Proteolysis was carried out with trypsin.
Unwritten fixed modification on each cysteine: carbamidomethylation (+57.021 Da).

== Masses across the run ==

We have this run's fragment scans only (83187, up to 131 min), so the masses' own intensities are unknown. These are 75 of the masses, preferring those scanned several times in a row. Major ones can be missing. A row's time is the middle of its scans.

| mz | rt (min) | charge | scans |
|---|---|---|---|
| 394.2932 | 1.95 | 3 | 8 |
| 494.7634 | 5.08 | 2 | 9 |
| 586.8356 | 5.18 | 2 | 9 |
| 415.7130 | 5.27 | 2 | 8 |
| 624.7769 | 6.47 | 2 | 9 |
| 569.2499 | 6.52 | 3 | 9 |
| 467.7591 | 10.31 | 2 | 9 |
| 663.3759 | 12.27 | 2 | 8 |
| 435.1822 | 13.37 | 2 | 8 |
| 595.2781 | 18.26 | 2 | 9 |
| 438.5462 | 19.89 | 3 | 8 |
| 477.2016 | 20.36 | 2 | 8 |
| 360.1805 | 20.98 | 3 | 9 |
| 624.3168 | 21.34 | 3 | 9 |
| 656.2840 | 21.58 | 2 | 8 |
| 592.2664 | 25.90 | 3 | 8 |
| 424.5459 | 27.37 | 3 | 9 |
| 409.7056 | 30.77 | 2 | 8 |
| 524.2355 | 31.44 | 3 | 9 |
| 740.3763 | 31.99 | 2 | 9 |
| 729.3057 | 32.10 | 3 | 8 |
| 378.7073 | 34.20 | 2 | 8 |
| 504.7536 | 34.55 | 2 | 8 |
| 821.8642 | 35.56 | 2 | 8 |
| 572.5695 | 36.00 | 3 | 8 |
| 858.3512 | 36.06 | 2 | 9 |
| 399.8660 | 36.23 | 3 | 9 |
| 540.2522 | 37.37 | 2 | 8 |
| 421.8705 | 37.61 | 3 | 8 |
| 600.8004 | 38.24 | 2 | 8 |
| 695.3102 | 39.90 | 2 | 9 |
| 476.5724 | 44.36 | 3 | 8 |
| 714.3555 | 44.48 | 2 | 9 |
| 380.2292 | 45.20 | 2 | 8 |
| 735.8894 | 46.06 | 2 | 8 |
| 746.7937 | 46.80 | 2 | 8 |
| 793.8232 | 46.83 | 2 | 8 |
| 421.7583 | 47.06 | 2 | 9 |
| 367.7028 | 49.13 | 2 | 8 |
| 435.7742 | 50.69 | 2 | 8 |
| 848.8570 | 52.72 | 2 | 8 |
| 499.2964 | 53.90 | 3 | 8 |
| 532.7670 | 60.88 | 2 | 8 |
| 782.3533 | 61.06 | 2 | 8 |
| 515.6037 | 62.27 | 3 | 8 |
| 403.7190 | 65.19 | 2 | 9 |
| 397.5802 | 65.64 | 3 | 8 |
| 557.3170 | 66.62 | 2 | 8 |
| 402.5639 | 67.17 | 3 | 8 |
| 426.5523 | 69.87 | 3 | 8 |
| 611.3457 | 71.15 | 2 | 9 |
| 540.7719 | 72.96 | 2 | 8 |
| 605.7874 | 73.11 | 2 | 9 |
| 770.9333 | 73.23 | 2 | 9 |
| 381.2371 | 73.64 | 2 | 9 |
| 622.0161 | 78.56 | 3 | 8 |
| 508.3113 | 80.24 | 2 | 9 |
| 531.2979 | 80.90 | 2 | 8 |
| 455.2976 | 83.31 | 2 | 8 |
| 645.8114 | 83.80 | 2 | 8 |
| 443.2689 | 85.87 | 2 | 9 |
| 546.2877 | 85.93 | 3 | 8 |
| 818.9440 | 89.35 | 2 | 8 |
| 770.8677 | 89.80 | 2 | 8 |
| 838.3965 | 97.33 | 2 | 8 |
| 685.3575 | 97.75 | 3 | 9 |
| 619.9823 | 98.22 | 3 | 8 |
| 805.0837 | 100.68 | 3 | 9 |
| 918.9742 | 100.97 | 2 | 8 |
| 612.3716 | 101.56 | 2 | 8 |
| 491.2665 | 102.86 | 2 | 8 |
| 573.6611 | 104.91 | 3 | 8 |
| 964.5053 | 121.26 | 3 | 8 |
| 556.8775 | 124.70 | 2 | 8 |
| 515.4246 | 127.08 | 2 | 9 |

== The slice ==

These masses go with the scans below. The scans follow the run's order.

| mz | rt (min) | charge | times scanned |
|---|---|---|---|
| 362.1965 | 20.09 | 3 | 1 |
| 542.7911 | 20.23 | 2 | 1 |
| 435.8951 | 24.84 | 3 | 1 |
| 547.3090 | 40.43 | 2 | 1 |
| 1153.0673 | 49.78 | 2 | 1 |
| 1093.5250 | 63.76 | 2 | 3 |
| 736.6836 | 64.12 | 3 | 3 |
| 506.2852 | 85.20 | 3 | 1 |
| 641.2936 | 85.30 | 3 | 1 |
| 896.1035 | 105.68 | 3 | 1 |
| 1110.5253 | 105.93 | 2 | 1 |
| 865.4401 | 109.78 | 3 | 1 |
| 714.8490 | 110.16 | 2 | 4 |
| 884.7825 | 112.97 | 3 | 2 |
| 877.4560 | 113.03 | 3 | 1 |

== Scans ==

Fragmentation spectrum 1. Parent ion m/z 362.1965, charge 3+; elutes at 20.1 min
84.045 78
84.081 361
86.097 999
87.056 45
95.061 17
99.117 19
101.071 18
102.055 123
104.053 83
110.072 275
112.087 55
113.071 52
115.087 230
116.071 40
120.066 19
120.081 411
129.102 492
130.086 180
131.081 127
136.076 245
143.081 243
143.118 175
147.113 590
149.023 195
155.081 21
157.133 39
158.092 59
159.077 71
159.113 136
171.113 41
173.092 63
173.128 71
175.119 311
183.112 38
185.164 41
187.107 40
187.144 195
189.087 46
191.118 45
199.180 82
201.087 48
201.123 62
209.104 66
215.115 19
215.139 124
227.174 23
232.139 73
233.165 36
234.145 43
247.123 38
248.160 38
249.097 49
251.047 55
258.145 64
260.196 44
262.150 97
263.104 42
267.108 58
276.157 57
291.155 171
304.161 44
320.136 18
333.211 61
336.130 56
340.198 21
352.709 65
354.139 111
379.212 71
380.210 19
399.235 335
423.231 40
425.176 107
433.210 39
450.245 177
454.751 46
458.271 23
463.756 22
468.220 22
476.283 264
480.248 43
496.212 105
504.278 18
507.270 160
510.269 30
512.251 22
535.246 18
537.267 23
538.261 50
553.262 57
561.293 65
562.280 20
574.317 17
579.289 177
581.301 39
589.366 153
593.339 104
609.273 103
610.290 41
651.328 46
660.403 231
Assignments:
175.119,y1 +R
262.150,y2 +S
476.283,y4 +LT
589.366,y5 +I
660.403,y6 +A
399.235,y7++ +H
463.756,y8++ +E
507.270,y9++ +S
159.077,b2 +AS
425.176,b4 +EH
496.212,b5 +A
158.092,y1-NH3
458.271,y4-H2O
454.751,y8-H2O++
131.081,a2
468.220,a5
336.130,internal SEH-H2O
354.139,internal SEH
84.045,immonium E-H2O
86.097,immonium L/I
102.055,immonium E
110.072,immonium H
112.087,immonium R-NH3
Match: ASEHAILTSR, 0.99

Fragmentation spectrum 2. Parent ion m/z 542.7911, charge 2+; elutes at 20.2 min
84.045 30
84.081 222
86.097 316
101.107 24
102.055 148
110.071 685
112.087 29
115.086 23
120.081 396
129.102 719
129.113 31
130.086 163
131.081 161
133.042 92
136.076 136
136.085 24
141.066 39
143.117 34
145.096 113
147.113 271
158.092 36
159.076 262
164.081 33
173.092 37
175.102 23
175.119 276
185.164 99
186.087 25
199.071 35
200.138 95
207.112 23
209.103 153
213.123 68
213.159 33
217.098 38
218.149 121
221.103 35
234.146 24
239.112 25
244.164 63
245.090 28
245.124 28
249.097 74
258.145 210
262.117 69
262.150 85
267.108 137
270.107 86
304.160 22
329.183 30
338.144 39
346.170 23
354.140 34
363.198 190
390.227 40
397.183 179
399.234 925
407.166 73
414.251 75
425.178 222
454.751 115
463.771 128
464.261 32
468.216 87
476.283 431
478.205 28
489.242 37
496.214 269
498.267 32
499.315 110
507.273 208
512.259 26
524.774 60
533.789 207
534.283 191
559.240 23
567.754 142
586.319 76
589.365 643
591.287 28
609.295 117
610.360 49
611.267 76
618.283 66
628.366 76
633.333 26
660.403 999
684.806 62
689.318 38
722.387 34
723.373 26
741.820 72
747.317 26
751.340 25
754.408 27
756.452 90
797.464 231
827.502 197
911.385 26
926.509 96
Same neutral mass as scan 1, at another charge and at about the same time. Recurring here: that scan's b5, y1, y2, y4, y5, y6, y7++ and y9++.
Assignments:
175.119,y1 +R
262.150,y2 +S
363.198,y3 +T
476.283,y4 +L
589.365,y5 +I
660.403,y6 +A
797.464,y7 +H
399.234,y7++
926.509,y8 +E
507.273,y9++ +S
159.076,b2 +AS
425.178,b4 +EH
496.214,b5 +A
609.295,b6 +I
722.387,b7 +L
158.092,y1-NH3
245.124,y2-NH3
346.170,y3-NH3
390.227,y7-H2O++
454.751,y8-H2O++
498.267,y9-H2O++
141.066,b2-H2O
270.107,b3-H2O
407.166,b4-H2O
478.205,b5-H2O
591.287,b6-H2O
131.081,a2
397.183,a4
468.216,a5
533.789,p-H2O++
209.103,internal HA
239.112,internal EH-CO
249.097,internal EH-H2O
267.108,internal EH
338.144,internal EHA
354.140,internal SEH
84.045,immonium E-H2O
86.097,immonium L/I
102.055,immonium E
110.071,immonium H
112.087,immonium R-NH3
129.113,immonium R
Match: ASEHAILTSR, 0.99

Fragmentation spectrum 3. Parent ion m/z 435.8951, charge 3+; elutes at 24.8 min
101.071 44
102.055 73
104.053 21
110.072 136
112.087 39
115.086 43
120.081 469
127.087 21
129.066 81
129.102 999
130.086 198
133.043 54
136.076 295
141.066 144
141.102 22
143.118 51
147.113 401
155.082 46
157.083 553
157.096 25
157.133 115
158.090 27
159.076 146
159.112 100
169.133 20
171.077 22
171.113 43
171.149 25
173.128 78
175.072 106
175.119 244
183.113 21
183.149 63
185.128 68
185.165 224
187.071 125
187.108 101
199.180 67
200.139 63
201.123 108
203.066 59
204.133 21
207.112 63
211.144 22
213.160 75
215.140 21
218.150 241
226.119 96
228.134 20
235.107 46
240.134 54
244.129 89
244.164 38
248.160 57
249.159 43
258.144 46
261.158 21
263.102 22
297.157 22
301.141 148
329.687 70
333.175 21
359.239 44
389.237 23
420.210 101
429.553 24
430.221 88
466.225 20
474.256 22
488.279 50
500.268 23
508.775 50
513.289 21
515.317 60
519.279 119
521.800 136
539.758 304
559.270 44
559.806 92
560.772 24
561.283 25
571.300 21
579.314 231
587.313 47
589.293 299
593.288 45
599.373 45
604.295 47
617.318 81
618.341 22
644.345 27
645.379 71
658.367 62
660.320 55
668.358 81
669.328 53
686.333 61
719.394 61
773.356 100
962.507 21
Assignments: -
Match: none found

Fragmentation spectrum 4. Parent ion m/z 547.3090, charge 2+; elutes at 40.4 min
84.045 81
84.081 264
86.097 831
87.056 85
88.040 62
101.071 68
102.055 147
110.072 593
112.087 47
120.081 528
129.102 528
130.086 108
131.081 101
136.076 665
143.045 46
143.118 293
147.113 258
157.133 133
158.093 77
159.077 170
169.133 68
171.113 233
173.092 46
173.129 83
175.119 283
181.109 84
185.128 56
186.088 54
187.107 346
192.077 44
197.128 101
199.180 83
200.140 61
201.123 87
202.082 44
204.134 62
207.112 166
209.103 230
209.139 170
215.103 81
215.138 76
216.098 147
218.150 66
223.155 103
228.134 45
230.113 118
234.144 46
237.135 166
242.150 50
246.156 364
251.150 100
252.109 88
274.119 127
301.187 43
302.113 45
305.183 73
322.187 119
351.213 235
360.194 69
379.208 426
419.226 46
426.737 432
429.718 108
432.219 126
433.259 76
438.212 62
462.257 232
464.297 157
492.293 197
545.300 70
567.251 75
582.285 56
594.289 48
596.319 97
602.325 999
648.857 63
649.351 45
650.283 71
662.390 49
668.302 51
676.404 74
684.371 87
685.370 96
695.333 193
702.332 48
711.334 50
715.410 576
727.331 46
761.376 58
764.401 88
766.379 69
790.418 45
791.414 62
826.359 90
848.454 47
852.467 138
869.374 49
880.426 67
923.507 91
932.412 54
Assignments:
175.119,y1 +R
246.156,y2 +A
432.219,y4 +GE
545.300,y5 +I
602.325,y6 +G
715.410,y7 +I
852.467,y8 +H
426.737,y8++
923.507,y9 +A
462.257,y9++
171.113,b2 +GI
242.150,b3 +A
379.208,b4 +H
492.293,b5 +I
848.454,b9
158.093,y1-NH3
143.118,a2
351.213,a4
464.297,a5
157.133,internal IA-CO
181.109,internal AH-CO
185.128,internal IA
209.103,internal AH
223.155,internal HI-CO
228.134,internal GIG
251.150,internal HI
322.187,internal IAH
84.045,immonium E-H2O
86.097,immonium L/I
102.055,immonium E
110.072,immonium H
112.087,immonium R-NH3
Match: GIAHIGIGEAR, 0.99
Apparently also in the isolation window: HNSVETFDEYNTGK (3+, m/z 547.58): y1 147.113, y2 204.134, b2 252.109, y3 305.183, y4 419.226, b4 438.212, b5 567.251, y5 582.285, b6 668.302, y6 711.334, y7 826.359

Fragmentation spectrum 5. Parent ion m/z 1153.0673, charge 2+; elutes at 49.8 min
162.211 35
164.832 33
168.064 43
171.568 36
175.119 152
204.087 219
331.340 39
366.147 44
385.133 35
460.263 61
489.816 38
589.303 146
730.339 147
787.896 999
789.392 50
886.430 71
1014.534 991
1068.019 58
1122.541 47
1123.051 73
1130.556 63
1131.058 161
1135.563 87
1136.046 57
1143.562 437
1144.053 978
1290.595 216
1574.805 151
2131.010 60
Assignments:
175.119,y1 +R
460.263,y3 +RE
589.303,y4 +E
886.430,y7 +APE
1014.534,y8 +K
1574.805,y13
787.896,y13++
730.339,b8
1290.595,b13
1143.562,p-H2O++
1144.053,p-NH3++
Match: VAGNTATDFANIDKAPEERER via the M+1 peak, 0.90

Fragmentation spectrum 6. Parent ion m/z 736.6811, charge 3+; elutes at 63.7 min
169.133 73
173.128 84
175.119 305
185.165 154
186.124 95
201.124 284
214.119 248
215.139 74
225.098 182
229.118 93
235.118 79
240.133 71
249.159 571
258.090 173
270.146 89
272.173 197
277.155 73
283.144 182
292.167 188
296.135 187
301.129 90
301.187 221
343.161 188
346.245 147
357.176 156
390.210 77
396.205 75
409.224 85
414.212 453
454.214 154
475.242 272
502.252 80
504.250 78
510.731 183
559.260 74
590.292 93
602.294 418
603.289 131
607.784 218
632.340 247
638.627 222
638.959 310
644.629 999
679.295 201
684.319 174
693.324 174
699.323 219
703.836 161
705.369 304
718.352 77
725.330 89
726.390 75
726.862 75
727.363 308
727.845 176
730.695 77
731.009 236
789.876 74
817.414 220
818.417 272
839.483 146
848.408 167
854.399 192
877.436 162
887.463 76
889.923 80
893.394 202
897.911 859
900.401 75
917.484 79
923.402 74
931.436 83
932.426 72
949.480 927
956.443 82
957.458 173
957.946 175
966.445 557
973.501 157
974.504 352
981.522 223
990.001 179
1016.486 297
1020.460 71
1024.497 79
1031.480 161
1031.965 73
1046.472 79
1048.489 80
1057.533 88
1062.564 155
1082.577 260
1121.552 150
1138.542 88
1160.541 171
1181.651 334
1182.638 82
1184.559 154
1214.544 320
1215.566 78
Assignments:
346.245,y3 +AKK
727.363,y6 +TE[Cation:Na]E
1046.472,y9 +FGD
1160.541,y10 +N
789.876,y14++
854.399,y15++ +E
897.911,y16++ +S
966.445,y17++ +H
644.629,y17+++
277.155,b2 +LY
414.212,b3 +H
848.408,b7
1031.480,b18++
957.946,y17-NH3++
396.205,b3-H2O
931.436,b8-H2O
249.159,a2
731.009,p-NH3+++
Match: LYHSEAFTVNFGDTEEAKK + a sodium ion in place of a proton (+21.982 Da) (site open), 0.90

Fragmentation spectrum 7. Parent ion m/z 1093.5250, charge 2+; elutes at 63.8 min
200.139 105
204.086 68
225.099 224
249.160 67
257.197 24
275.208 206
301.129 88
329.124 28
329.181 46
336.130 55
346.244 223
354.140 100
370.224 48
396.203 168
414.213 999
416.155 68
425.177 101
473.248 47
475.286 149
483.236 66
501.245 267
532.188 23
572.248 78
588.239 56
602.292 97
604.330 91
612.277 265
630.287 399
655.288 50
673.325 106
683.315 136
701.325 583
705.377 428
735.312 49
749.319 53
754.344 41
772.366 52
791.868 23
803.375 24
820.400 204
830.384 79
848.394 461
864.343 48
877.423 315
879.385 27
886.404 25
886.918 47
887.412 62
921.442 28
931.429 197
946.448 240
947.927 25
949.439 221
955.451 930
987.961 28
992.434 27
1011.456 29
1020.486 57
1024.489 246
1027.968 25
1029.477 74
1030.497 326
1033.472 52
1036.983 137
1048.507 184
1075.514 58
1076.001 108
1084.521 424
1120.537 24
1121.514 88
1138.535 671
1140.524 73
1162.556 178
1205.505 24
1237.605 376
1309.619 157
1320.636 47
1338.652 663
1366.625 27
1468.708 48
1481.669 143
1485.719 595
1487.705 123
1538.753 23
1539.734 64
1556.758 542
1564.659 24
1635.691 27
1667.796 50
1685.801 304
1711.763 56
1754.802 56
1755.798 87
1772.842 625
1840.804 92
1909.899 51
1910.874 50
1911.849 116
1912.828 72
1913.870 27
Compared with scan 6, the neutral mass is about 21.99 Da lighter. The peaks in common include that scan's b3, b7 and y3. Moved by the same mass, divided by the ion's charge: that scan's y6 to 705.377, y9 to 1024.489, y10 to 1138.535, y16++ to 886.918, y17++ to 955.451.
Assignments:
275.208,y2 +KK
346.244,y3 +A
475.286,y4 +E
604.330,y5 +E
705.377,y6 +T
820.400,y7 +D
877.423,y8 +G
1024.489,y9 +F
1138.535,y10 +N
1237.605,y11 +V
1338.652,y12 +T
1485.719,y13 +F
1556.758,y14 +A
1685.801,y15 +E
1772.842,y16 +S
886.918,y16++
1909.899,y17 +H
955.451,y17++
1036.983,y18++ +Y
414.213,b3 +LYH
501.245,b4 +S
630.287,b5 +E
701.325,b6 +A
848.394,b7 +F
949.439,b8 +T
1048.507,b9 +V
1162.556,b10 +N
1309.619,b11 +F
1481.669,b13 +GD
791.868,b14++ +T
1711.763,b15 +E
1840.804,b16 +E
1911.849,b17 +A
257.197,y2-H2O
803.375,y7-NH3
1120.537,y10-H2O
1121.514,y10-NH3
1320.636,y12-H2O
1468.708,y13-NH3
1538.753,y14-H2O
1539.734,y14-NH3
1667.796,y15-H2O
1755.798,y16-NH3
946.448,y17-H2O++
1027.968,y18-H2O++
396.203,b3-H2O
483.236,b4-H2O
612.277,b5-H2O
683.315,b6-H2O
830.384,b7-H2O
931.429,b8-H2O
1030.497,b9-H2O
1011.456,b18-H2O++
249.160,a2
473.248,a4
602.292,a5
921.442,a8
1084.521,p-H2O++
200.139,internal AK
225.099,internal HS
301.129,internal YH
329.181,internal EAK
336.130,internal HSE-H2O
354.140,internal HSE
425.177,internal HSEA
887.412,y16++ 13C
Match: LYHSEAFTVNFGDTEEAKK, 0.99

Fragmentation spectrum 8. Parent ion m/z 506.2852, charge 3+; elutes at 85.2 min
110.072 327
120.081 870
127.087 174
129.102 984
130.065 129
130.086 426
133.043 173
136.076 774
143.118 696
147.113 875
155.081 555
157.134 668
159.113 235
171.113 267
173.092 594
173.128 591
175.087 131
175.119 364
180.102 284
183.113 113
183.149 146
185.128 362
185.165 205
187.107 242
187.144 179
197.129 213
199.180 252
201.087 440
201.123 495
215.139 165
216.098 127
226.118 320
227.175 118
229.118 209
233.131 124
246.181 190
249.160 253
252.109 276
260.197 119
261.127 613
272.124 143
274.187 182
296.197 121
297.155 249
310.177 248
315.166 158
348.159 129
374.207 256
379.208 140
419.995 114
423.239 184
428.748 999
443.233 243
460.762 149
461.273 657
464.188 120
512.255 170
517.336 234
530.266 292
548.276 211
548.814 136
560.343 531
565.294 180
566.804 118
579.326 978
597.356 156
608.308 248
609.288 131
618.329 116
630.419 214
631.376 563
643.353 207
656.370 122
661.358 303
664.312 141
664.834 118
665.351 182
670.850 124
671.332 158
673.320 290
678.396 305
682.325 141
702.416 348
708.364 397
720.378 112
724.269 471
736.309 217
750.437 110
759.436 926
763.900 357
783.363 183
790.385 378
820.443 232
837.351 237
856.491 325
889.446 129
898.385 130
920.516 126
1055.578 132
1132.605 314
Assignments:
147.113,y1 +K
246.181,y2 +V
461.273,y4 +SQ
560.343,y5 +V
631.376,y6 +A
702.416,y7 +A
759.436,y8 +G
856.491,y9 +P
428.748,y9++
261.127,b2 +IM[Oxidation]
374.207,b3 +L
548.276,b5 +SS
661.358,b6 +L
129.102,y1-H2O
130.086,y1-NH3
197.129,b2-CH4SO
443.233,b4-H2O
530.266,b5-H2O
643.353,b6-H2O
233.131,a2
226.118,internal PGA
297.155,internal PGAA
315.166,internal VSQ
348.159,internal M[Oxidation]LS
Match: IM[Oxidation]LSSLPGAAVSQVK, 0.99

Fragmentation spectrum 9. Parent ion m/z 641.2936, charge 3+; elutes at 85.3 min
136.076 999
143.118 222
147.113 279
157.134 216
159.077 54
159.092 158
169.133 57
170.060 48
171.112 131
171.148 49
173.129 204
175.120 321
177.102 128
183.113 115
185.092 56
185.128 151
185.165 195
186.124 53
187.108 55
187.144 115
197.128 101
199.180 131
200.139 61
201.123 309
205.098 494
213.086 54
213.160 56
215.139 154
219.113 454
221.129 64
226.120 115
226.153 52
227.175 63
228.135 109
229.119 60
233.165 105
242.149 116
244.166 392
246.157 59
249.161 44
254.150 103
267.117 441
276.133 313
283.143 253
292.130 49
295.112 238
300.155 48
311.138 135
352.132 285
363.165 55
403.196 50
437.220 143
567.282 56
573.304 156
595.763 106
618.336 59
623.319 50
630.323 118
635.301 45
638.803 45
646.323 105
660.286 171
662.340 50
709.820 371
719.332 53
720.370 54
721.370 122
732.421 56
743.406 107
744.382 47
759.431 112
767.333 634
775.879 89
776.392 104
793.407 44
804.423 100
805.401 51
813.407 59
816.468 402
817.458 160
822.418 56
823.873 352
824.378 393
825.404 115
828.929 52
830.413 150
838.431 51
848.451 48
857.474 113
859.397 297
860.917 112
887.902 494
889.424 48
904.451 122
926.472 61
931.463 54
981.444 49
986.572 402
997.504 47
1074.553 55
Assignments:
175.120,y1 +R
646.323,y5
595.763,y9++
660.286,y10++ +E
709.820,y11++ +V
767.333,y12++ +D
823.873,y13++ +L
859.397,y14++ +A
887.902,y15++ +G
205.098,b2 +FG
276.133,b3 +A
177.102,a2
242.149,internal GAL
300.155,internal ALD
159.092,immonium W
824.378,y13++ 13C
Match: FGALDVEENWDDEARR, 0.99

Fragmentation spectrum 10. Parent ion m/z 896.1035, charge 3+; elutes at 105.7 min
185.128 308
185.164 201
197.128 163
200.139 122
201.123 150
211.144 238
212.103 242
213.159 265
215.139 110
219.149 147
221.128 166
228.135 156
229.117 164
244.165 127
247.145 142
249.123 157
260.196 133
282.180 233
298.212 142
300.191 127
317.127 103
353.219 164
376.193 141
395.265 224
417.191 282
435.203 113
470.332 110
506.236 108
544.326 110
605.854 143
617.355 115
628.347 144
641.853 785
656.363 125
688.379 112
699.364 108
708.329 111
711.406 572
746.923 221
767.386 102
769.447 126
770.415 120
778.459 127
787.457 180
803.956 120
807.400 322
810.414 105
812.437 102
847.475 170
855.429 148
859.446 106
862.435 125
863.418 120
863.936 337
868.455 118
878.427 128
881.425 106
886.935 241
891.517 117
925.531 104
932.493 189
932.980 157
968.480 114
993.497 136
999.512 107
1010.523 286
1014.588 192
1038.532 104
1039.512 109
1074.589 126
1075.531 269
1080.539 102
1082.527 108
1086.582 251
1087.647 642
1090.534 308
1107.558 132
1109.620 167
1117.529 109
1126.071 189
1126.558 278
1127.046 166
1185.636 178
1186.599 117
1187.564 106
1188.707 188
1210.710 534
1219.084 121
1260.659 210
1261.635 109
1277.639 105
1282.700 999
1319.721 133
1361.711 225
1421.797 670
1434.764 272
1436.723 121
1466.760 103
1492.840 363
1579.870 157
Assignments:
260.196,y2 +IK
778.459,y6
891.517,y7 +I
1087.647,y9 +PV
544.326,y9++
1188.707,y10 +T
1319.721,y11 +M
1434.764,y12 +D
932.493,y16++
1010.523,y18++ +GV
1090.534,y19++ +C
1126.071,y20++ +A
1219.084,y21++ +W
249.123,b2 +FT
435.203,b3 +W
506.236,b4 +A
859.446,y15-NH3++
1117.529,y20-NH3++
417.191,b3-H2O
221.128,a2
Match: FTWACGVESNVDMTPVIKENFIK via the M+1 peak, 0.95; FTWACGVESN[Deamidated]VDMTPVIKENFIK, 0.05
Either deamidation, or the instrument picked a heavier isotope.

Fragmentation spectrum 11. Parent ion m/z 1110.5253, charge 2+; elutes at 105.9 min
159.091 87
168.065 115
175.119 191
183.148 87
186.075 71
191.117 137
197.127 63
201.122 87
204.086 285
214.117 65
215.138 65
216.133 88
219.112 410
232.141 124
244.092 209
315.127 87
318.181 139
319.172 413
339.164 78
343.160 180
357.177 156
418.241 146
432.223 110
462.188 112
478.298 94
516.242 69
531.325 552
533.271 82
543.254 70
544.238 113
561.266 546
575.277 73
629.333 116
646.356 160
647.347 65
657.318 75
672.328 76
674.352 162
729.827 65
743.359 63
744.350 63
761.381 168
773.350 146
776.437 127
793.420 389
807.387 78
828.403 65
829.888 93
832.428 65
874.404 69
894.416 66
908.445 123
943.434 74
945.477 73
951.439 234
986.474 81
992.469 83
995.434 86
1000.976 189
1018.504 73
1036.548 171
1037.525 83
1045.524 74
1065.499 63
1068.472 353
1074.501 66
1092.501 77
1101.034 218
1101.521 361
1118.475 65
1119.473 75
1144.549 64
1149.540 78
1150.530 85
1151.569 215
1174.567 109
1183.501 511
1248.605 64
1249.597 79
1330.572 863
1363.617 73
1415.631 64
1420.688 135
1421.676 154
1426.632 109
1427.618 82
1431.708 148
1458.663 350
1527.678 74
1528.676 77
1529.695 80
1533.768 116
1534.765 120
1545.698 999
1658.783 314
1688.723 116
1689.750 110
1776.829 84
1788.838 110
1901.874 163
Assignments:
175.119,y1 +R
232.141,y2 +G
319.172,y3 +S
418.241,y4 +V
531.325,y5 +L
646.356,y6 +D
793.420,y7 +F
908.445,y8 +D
1068.472,y9 +C
1183.501,y10 +D
1330.572,y11 +F
1458.663,y12 +K
1545.698,y13 +S
773.350,y13++
1658.783,y14 +I
829.888,y14++
894.416,y15++ +E
1901.874,y16 +N
951.439,y16++
1000.976,y17++ +V
1074.501,y18++ +F
219.112,b2 +AF
318.181,b3 +V
432.223,b4 +N
561.266,b5 +E
674.352,b6 +I
761.381,b7 +S
1036.548,b9 +KF
1151.569,b10 +D
1426.632,b12 +CD
1688.723,b14 +FD
1527.678,y13-H2O
1528.676,y13-NH3
992.469,y17-NH3++
1065.499,y18-H2O++
543.254,b5-H2O
544.238,b5-NH3
657.318,b6-NH3
744.350,b7-NH3
191.117,a2
533.271,a5
1101.521,p-NH3++
201.122,internal IS
214.117,internal VN
216.133,internal SK
244.092,internal NE
339.164,internal NEI-H2O
343.160,internal VNE
357.177,internal NEI
Match: AFVNEISKFDCDFDLVSGR via the M+1 peak, 0.99

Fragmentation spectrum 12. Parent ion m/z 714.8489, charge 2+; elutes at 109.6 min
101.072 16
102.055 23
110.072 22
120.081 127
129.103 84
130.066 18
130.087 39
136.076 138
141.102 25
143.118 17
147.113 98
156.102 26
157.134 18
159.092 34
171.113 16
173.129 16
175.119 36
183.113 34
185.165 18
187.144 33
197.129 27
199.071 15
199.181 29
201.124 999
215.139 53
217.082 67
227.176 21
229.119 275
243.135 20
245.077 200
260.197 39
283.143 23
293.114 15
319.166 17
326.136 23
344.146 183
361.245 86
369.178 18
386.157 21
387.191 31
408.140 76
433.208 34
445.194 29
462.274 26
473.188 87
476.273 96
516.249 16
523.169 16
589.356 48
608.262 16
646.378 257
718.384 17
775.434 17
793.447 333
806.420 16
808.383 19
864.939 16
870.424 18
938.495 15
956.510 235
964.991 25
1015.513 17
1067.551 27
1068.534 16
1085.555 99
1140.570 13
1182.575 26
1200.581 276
Assignments:
147.113,y1 +K
260.197,y2 +L
361.245,y3 +T
476.273,y4 +D
589.356,y5 +L
646.378,y6 +G
793.447,y7 +F
956.510,y8 +Y
1085.555,y9 +E
1200.581,y10 +D
229.119,b2 +DI
344.146,b3 +D
473.188,b4 +E
129.103,y1-H2O
130.087,y1-NH3
775.434,y7-H2O
938.495,y8-H2O
1067.551,y9-H2O
1068.534,y9-NH3
1182.575,y10-H2O
326.136,b3-H2O
201.124,a2
445.194,a4
143.118,internal GL-CO
171.113,internal GL
187.144,internal TL-CO
197.129,internal TL-H2O
199.071,internal DT-H2O
215.139,internal TL
217.082,internal DT
245.077,internal DE
293.114,internal EY
387.191,internal GLDT
408.140,internal DEY
433.208,internal FGLD
102.055,immonium E
120.081,immonium F
136.076,immonium Y
Match: DIDEYFGLDTLK, 0.99

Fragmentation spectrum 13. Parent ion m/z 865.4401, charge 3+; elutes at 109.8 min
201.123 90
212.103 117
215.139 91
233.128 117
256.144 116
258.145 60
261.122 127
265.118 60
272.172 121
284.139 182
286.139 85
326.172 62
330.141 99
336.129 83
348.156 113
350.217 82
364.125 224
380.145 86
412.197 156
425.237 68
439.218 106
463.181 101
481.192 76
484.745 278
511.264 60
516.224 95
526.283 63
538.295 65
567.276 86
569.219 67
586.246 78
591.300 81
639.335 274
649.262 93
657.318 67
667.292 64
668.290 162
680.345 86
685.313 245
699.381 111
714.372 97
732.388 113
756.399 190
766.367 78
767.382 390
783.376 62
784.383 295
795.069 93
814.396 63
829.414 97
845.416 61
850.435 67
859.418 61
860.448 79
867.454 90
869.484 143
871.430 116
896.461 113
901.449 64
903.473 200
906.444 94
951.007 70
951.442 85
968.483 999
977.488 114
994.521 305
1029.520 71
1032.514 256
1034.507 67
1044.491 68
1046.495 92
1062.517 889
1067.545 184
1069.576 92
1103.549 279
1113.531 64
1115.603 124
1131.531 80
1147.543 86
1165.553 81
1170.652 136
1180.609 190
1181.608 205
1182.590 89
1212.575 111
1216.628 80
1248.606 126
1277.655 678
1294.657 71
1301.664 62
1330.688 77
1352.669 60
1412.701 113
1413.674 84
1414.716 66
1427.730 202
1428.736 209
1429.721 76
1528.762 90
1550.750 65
Assignments:
699.381,y5
814.396,y6 +D
871.430,y7 +G
968.483,y8 +P
484.745,y8++
1067.545,y9 +V
1352.669,y12 +GDI
1034.507,y19++
201.123,b2 +SL
526.283,b5 +PVE
1413.674,b14
951.442,y8-NH3
1277.655,y11-H2O
639.335,y11-H2O++
859.418,p-NH3+++
286.139,internal GDI
326.172,internal PVE
425.237,internal PVEV
Match: SLPVEVTN[Deamidated]GTLEGDIVPGDITFYR via the M+1 peak, 0.90

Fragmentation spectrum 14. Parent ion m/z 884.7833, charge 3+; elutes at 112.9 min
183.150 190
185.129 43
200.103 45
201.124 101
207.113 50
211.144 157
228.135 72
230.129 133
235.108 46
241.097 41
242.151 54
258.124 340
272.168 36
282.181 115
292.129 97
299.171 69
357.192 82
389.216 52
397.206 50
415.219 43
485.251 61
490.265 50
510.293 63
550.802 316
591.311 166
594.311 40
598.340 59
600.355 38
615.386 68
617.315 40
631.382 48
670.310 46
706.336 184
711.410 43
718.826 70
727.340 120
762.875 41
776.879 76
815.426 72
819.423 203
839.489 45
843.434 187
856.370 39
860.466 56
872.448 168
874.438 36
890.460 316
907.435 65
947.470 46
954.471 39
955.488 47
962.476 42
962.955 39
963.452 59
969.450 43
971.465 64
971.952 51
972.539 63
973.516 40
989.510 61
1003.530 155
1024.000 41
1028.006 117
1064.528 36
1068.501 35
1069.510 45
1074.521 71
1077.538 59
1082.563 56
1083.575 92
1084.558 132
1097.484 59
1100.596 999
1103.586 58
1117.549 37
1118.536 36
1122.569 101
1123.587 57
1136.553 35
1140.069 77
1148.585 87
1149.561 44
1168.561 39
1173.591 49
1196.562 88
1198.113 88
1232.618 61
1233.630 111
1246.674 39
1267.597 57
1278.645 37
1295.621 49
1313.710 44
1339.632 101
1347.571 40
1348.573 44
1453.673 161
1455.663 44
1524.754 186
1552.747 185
Assignments:
389.216,y3 +NQK
490.265,y4 +T
591.311,y5 +T
706.336,y6 +D
819.423,y7 +L
890.460,y8 +A
1100.596,y10 +PL
550.802,y10++
1313.710,y12 +NV
907.435,y16++
971.465,y17++ +Q
1028.006,y18++ +L
1084.558,y19++ +L
1148.585,y20++ +Q
1198.113,y21++ +V
1233.630,y22++ +A
258.124,b2 +WA
357.192,b3 +V
485.251,b4 +Q
598.340,b5 +L
839.489,b7 +LQ
1077.538,b9 +SE[Cation:Na]
1339.632,b11 +FD
1453.673,b12 +N
1552.747,b13 +V
872.448,y8-H2O
1083.575,y10-NH3
962.955,y17-NH3++
1140.069,y20-NH3++
230.129,a2
1524.754,a13
183.150,internal PL-CO
185.129,internal LA
211.144,internal PL
228.135,internal VQ
242.151,internal QL
282.181,internal PLA
299.171,internal AVQ
510.293,internal PLALD
963.452,y17-NH3++ 13C
Match: WAVQLLQSEFDNVPLALDTTNQK and a sodium ion in place of a proton (+21.982 Da), position not fixed by the fragments, 0.90

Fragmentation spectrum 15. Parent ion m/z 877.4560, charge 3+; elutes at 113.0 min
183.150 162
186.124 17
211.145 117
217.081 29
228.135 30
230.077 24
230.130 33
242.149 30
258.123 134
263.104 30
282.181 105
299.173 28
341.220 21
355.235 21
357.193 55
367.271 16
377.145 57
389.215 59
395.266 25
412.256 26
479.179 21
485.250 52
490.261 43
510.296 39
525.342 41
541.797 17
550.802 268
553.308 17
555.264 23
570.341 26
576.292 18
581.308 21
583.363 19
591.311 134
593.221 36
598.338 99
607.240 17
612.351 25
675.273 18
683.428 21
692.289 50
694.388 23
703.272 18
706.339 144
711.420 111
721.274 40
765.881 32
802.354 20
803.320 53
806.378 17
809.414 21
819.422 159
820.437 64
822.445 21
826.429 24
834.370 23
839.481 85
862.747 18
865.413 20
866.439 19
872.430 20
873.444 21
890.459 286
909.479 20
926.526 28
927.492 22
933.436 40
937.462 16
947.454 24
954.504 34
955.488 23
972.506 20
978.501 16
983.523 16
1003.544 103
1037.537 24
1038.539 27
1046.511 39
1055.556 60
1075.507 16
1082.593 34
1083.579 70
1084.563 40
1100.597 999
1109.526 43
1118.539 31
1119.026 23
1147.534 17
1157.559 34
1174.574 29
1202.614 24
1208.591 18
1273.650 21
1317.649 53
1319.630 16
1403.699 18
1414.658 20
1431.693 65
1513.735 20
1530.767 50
Compared with scan 14, the neutral mass is about 21.98 Da lighter. Recurring here: that scan's y3, y4, y5, y6, y7, y8, y10 and y10++. Moved by the same mass: that scan's b9 to 1055.556, b11 to 1317.649, b12 to 1431.693, b13 to 1530.767.
Assignments:
389.215,y3 +NQK
490.261,y4 +T
591.311,y5 +T
706.339,y6 +D
819.422,y7 +L
890.459,y8 +A
1003.544,y9 +L
1100.597,y10 +P
550.802,y10++
258.123,b2 +WA
357.193,b3 +V
485.250,b4 +Q
598.338,b5 +L
711.420,b6 +L
839.481,b7 +Q
1055.556,b9 +SE
1202.614,b10 +F
1317.649,b11 +D
1431.693,b12 +N
1530.767,b13 +V
1082.593,y10-H2O
1083.579,y10-NH3
541.797,y10-H2O++
581.308,b5-NH3
694.388,b6-NH3
822.445,b7-NH3
909.479,b8-NH3
1037.537,b9-H2O
1414.658,b12-NH3
1513.735,b13-NH3
230.130,a2
570.341,a5
683.428,a6
1403.699,a12
183.150,internal PL-CO
211.145,internal PL
217.081,internal SE
228.135,internal VQ
230.077,internal DN
242.149,internal QL
263.104,internal FD
282.181,internal PLA
299.173,internal AVQ
341.220,internal VQL
355.235,internal QLL
377.145,internal FDN
395.266,internal PLAL
412.256,internal AVQL
479.179,internal SEFD
510.296,internal PLALD
1038.539,b9-H2O 13C
Match: WAVQLLQSEFDNVPLALDTTNQK, 0.99

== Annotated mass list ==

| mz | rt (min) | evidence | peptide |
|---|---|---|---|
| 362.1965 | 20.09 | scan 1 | ASEHAILTSR |
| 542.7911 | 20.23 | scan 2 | ASEHAILTSR |
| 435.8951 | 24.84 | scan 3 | not assigned |
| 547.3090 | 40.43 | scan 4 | GIAHIGIGEAR |
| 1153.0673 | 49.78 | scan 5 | VAGNTATDFANIDKAPEERER via the M+1 peak |
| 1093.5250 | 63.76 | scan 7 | LYHSEAFTVNFGDTEEAKK |
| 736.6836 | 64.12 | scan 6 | LYHSEAFTVNFGDTEEAKK and a sodium ion in place of a proton (+21.982 Da), position not fixed by the fragments |
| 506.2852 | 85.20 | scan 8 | IM[Oxidation]LSSLPGAAVSQVK |
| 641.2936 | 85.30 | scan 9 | FGALDVEENWDDEARR |
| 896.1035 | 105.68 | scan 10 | FTWACGVESNVDMTPVIKENFIK via the M+1 peak |
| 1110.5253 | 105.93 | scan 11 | AFVNEISKFDCDFDLVSGR via the M+1 peak |
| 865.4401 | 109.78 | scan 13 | SLPVEVTN[Deamidated]GTLEGDIVPGDITFYR via the M+1 peak |
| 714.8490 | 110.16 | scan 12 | DIDEYFGLDTLK |
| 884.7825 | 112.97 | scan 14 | WAVQLLQSEFDNVPLALDTTNQK with a sodium ion in place of a proton (+21.982 Da) (unlocalised) |
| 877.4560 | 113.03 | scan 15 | WAVQLLQSEFDNVPLALDTTNQK |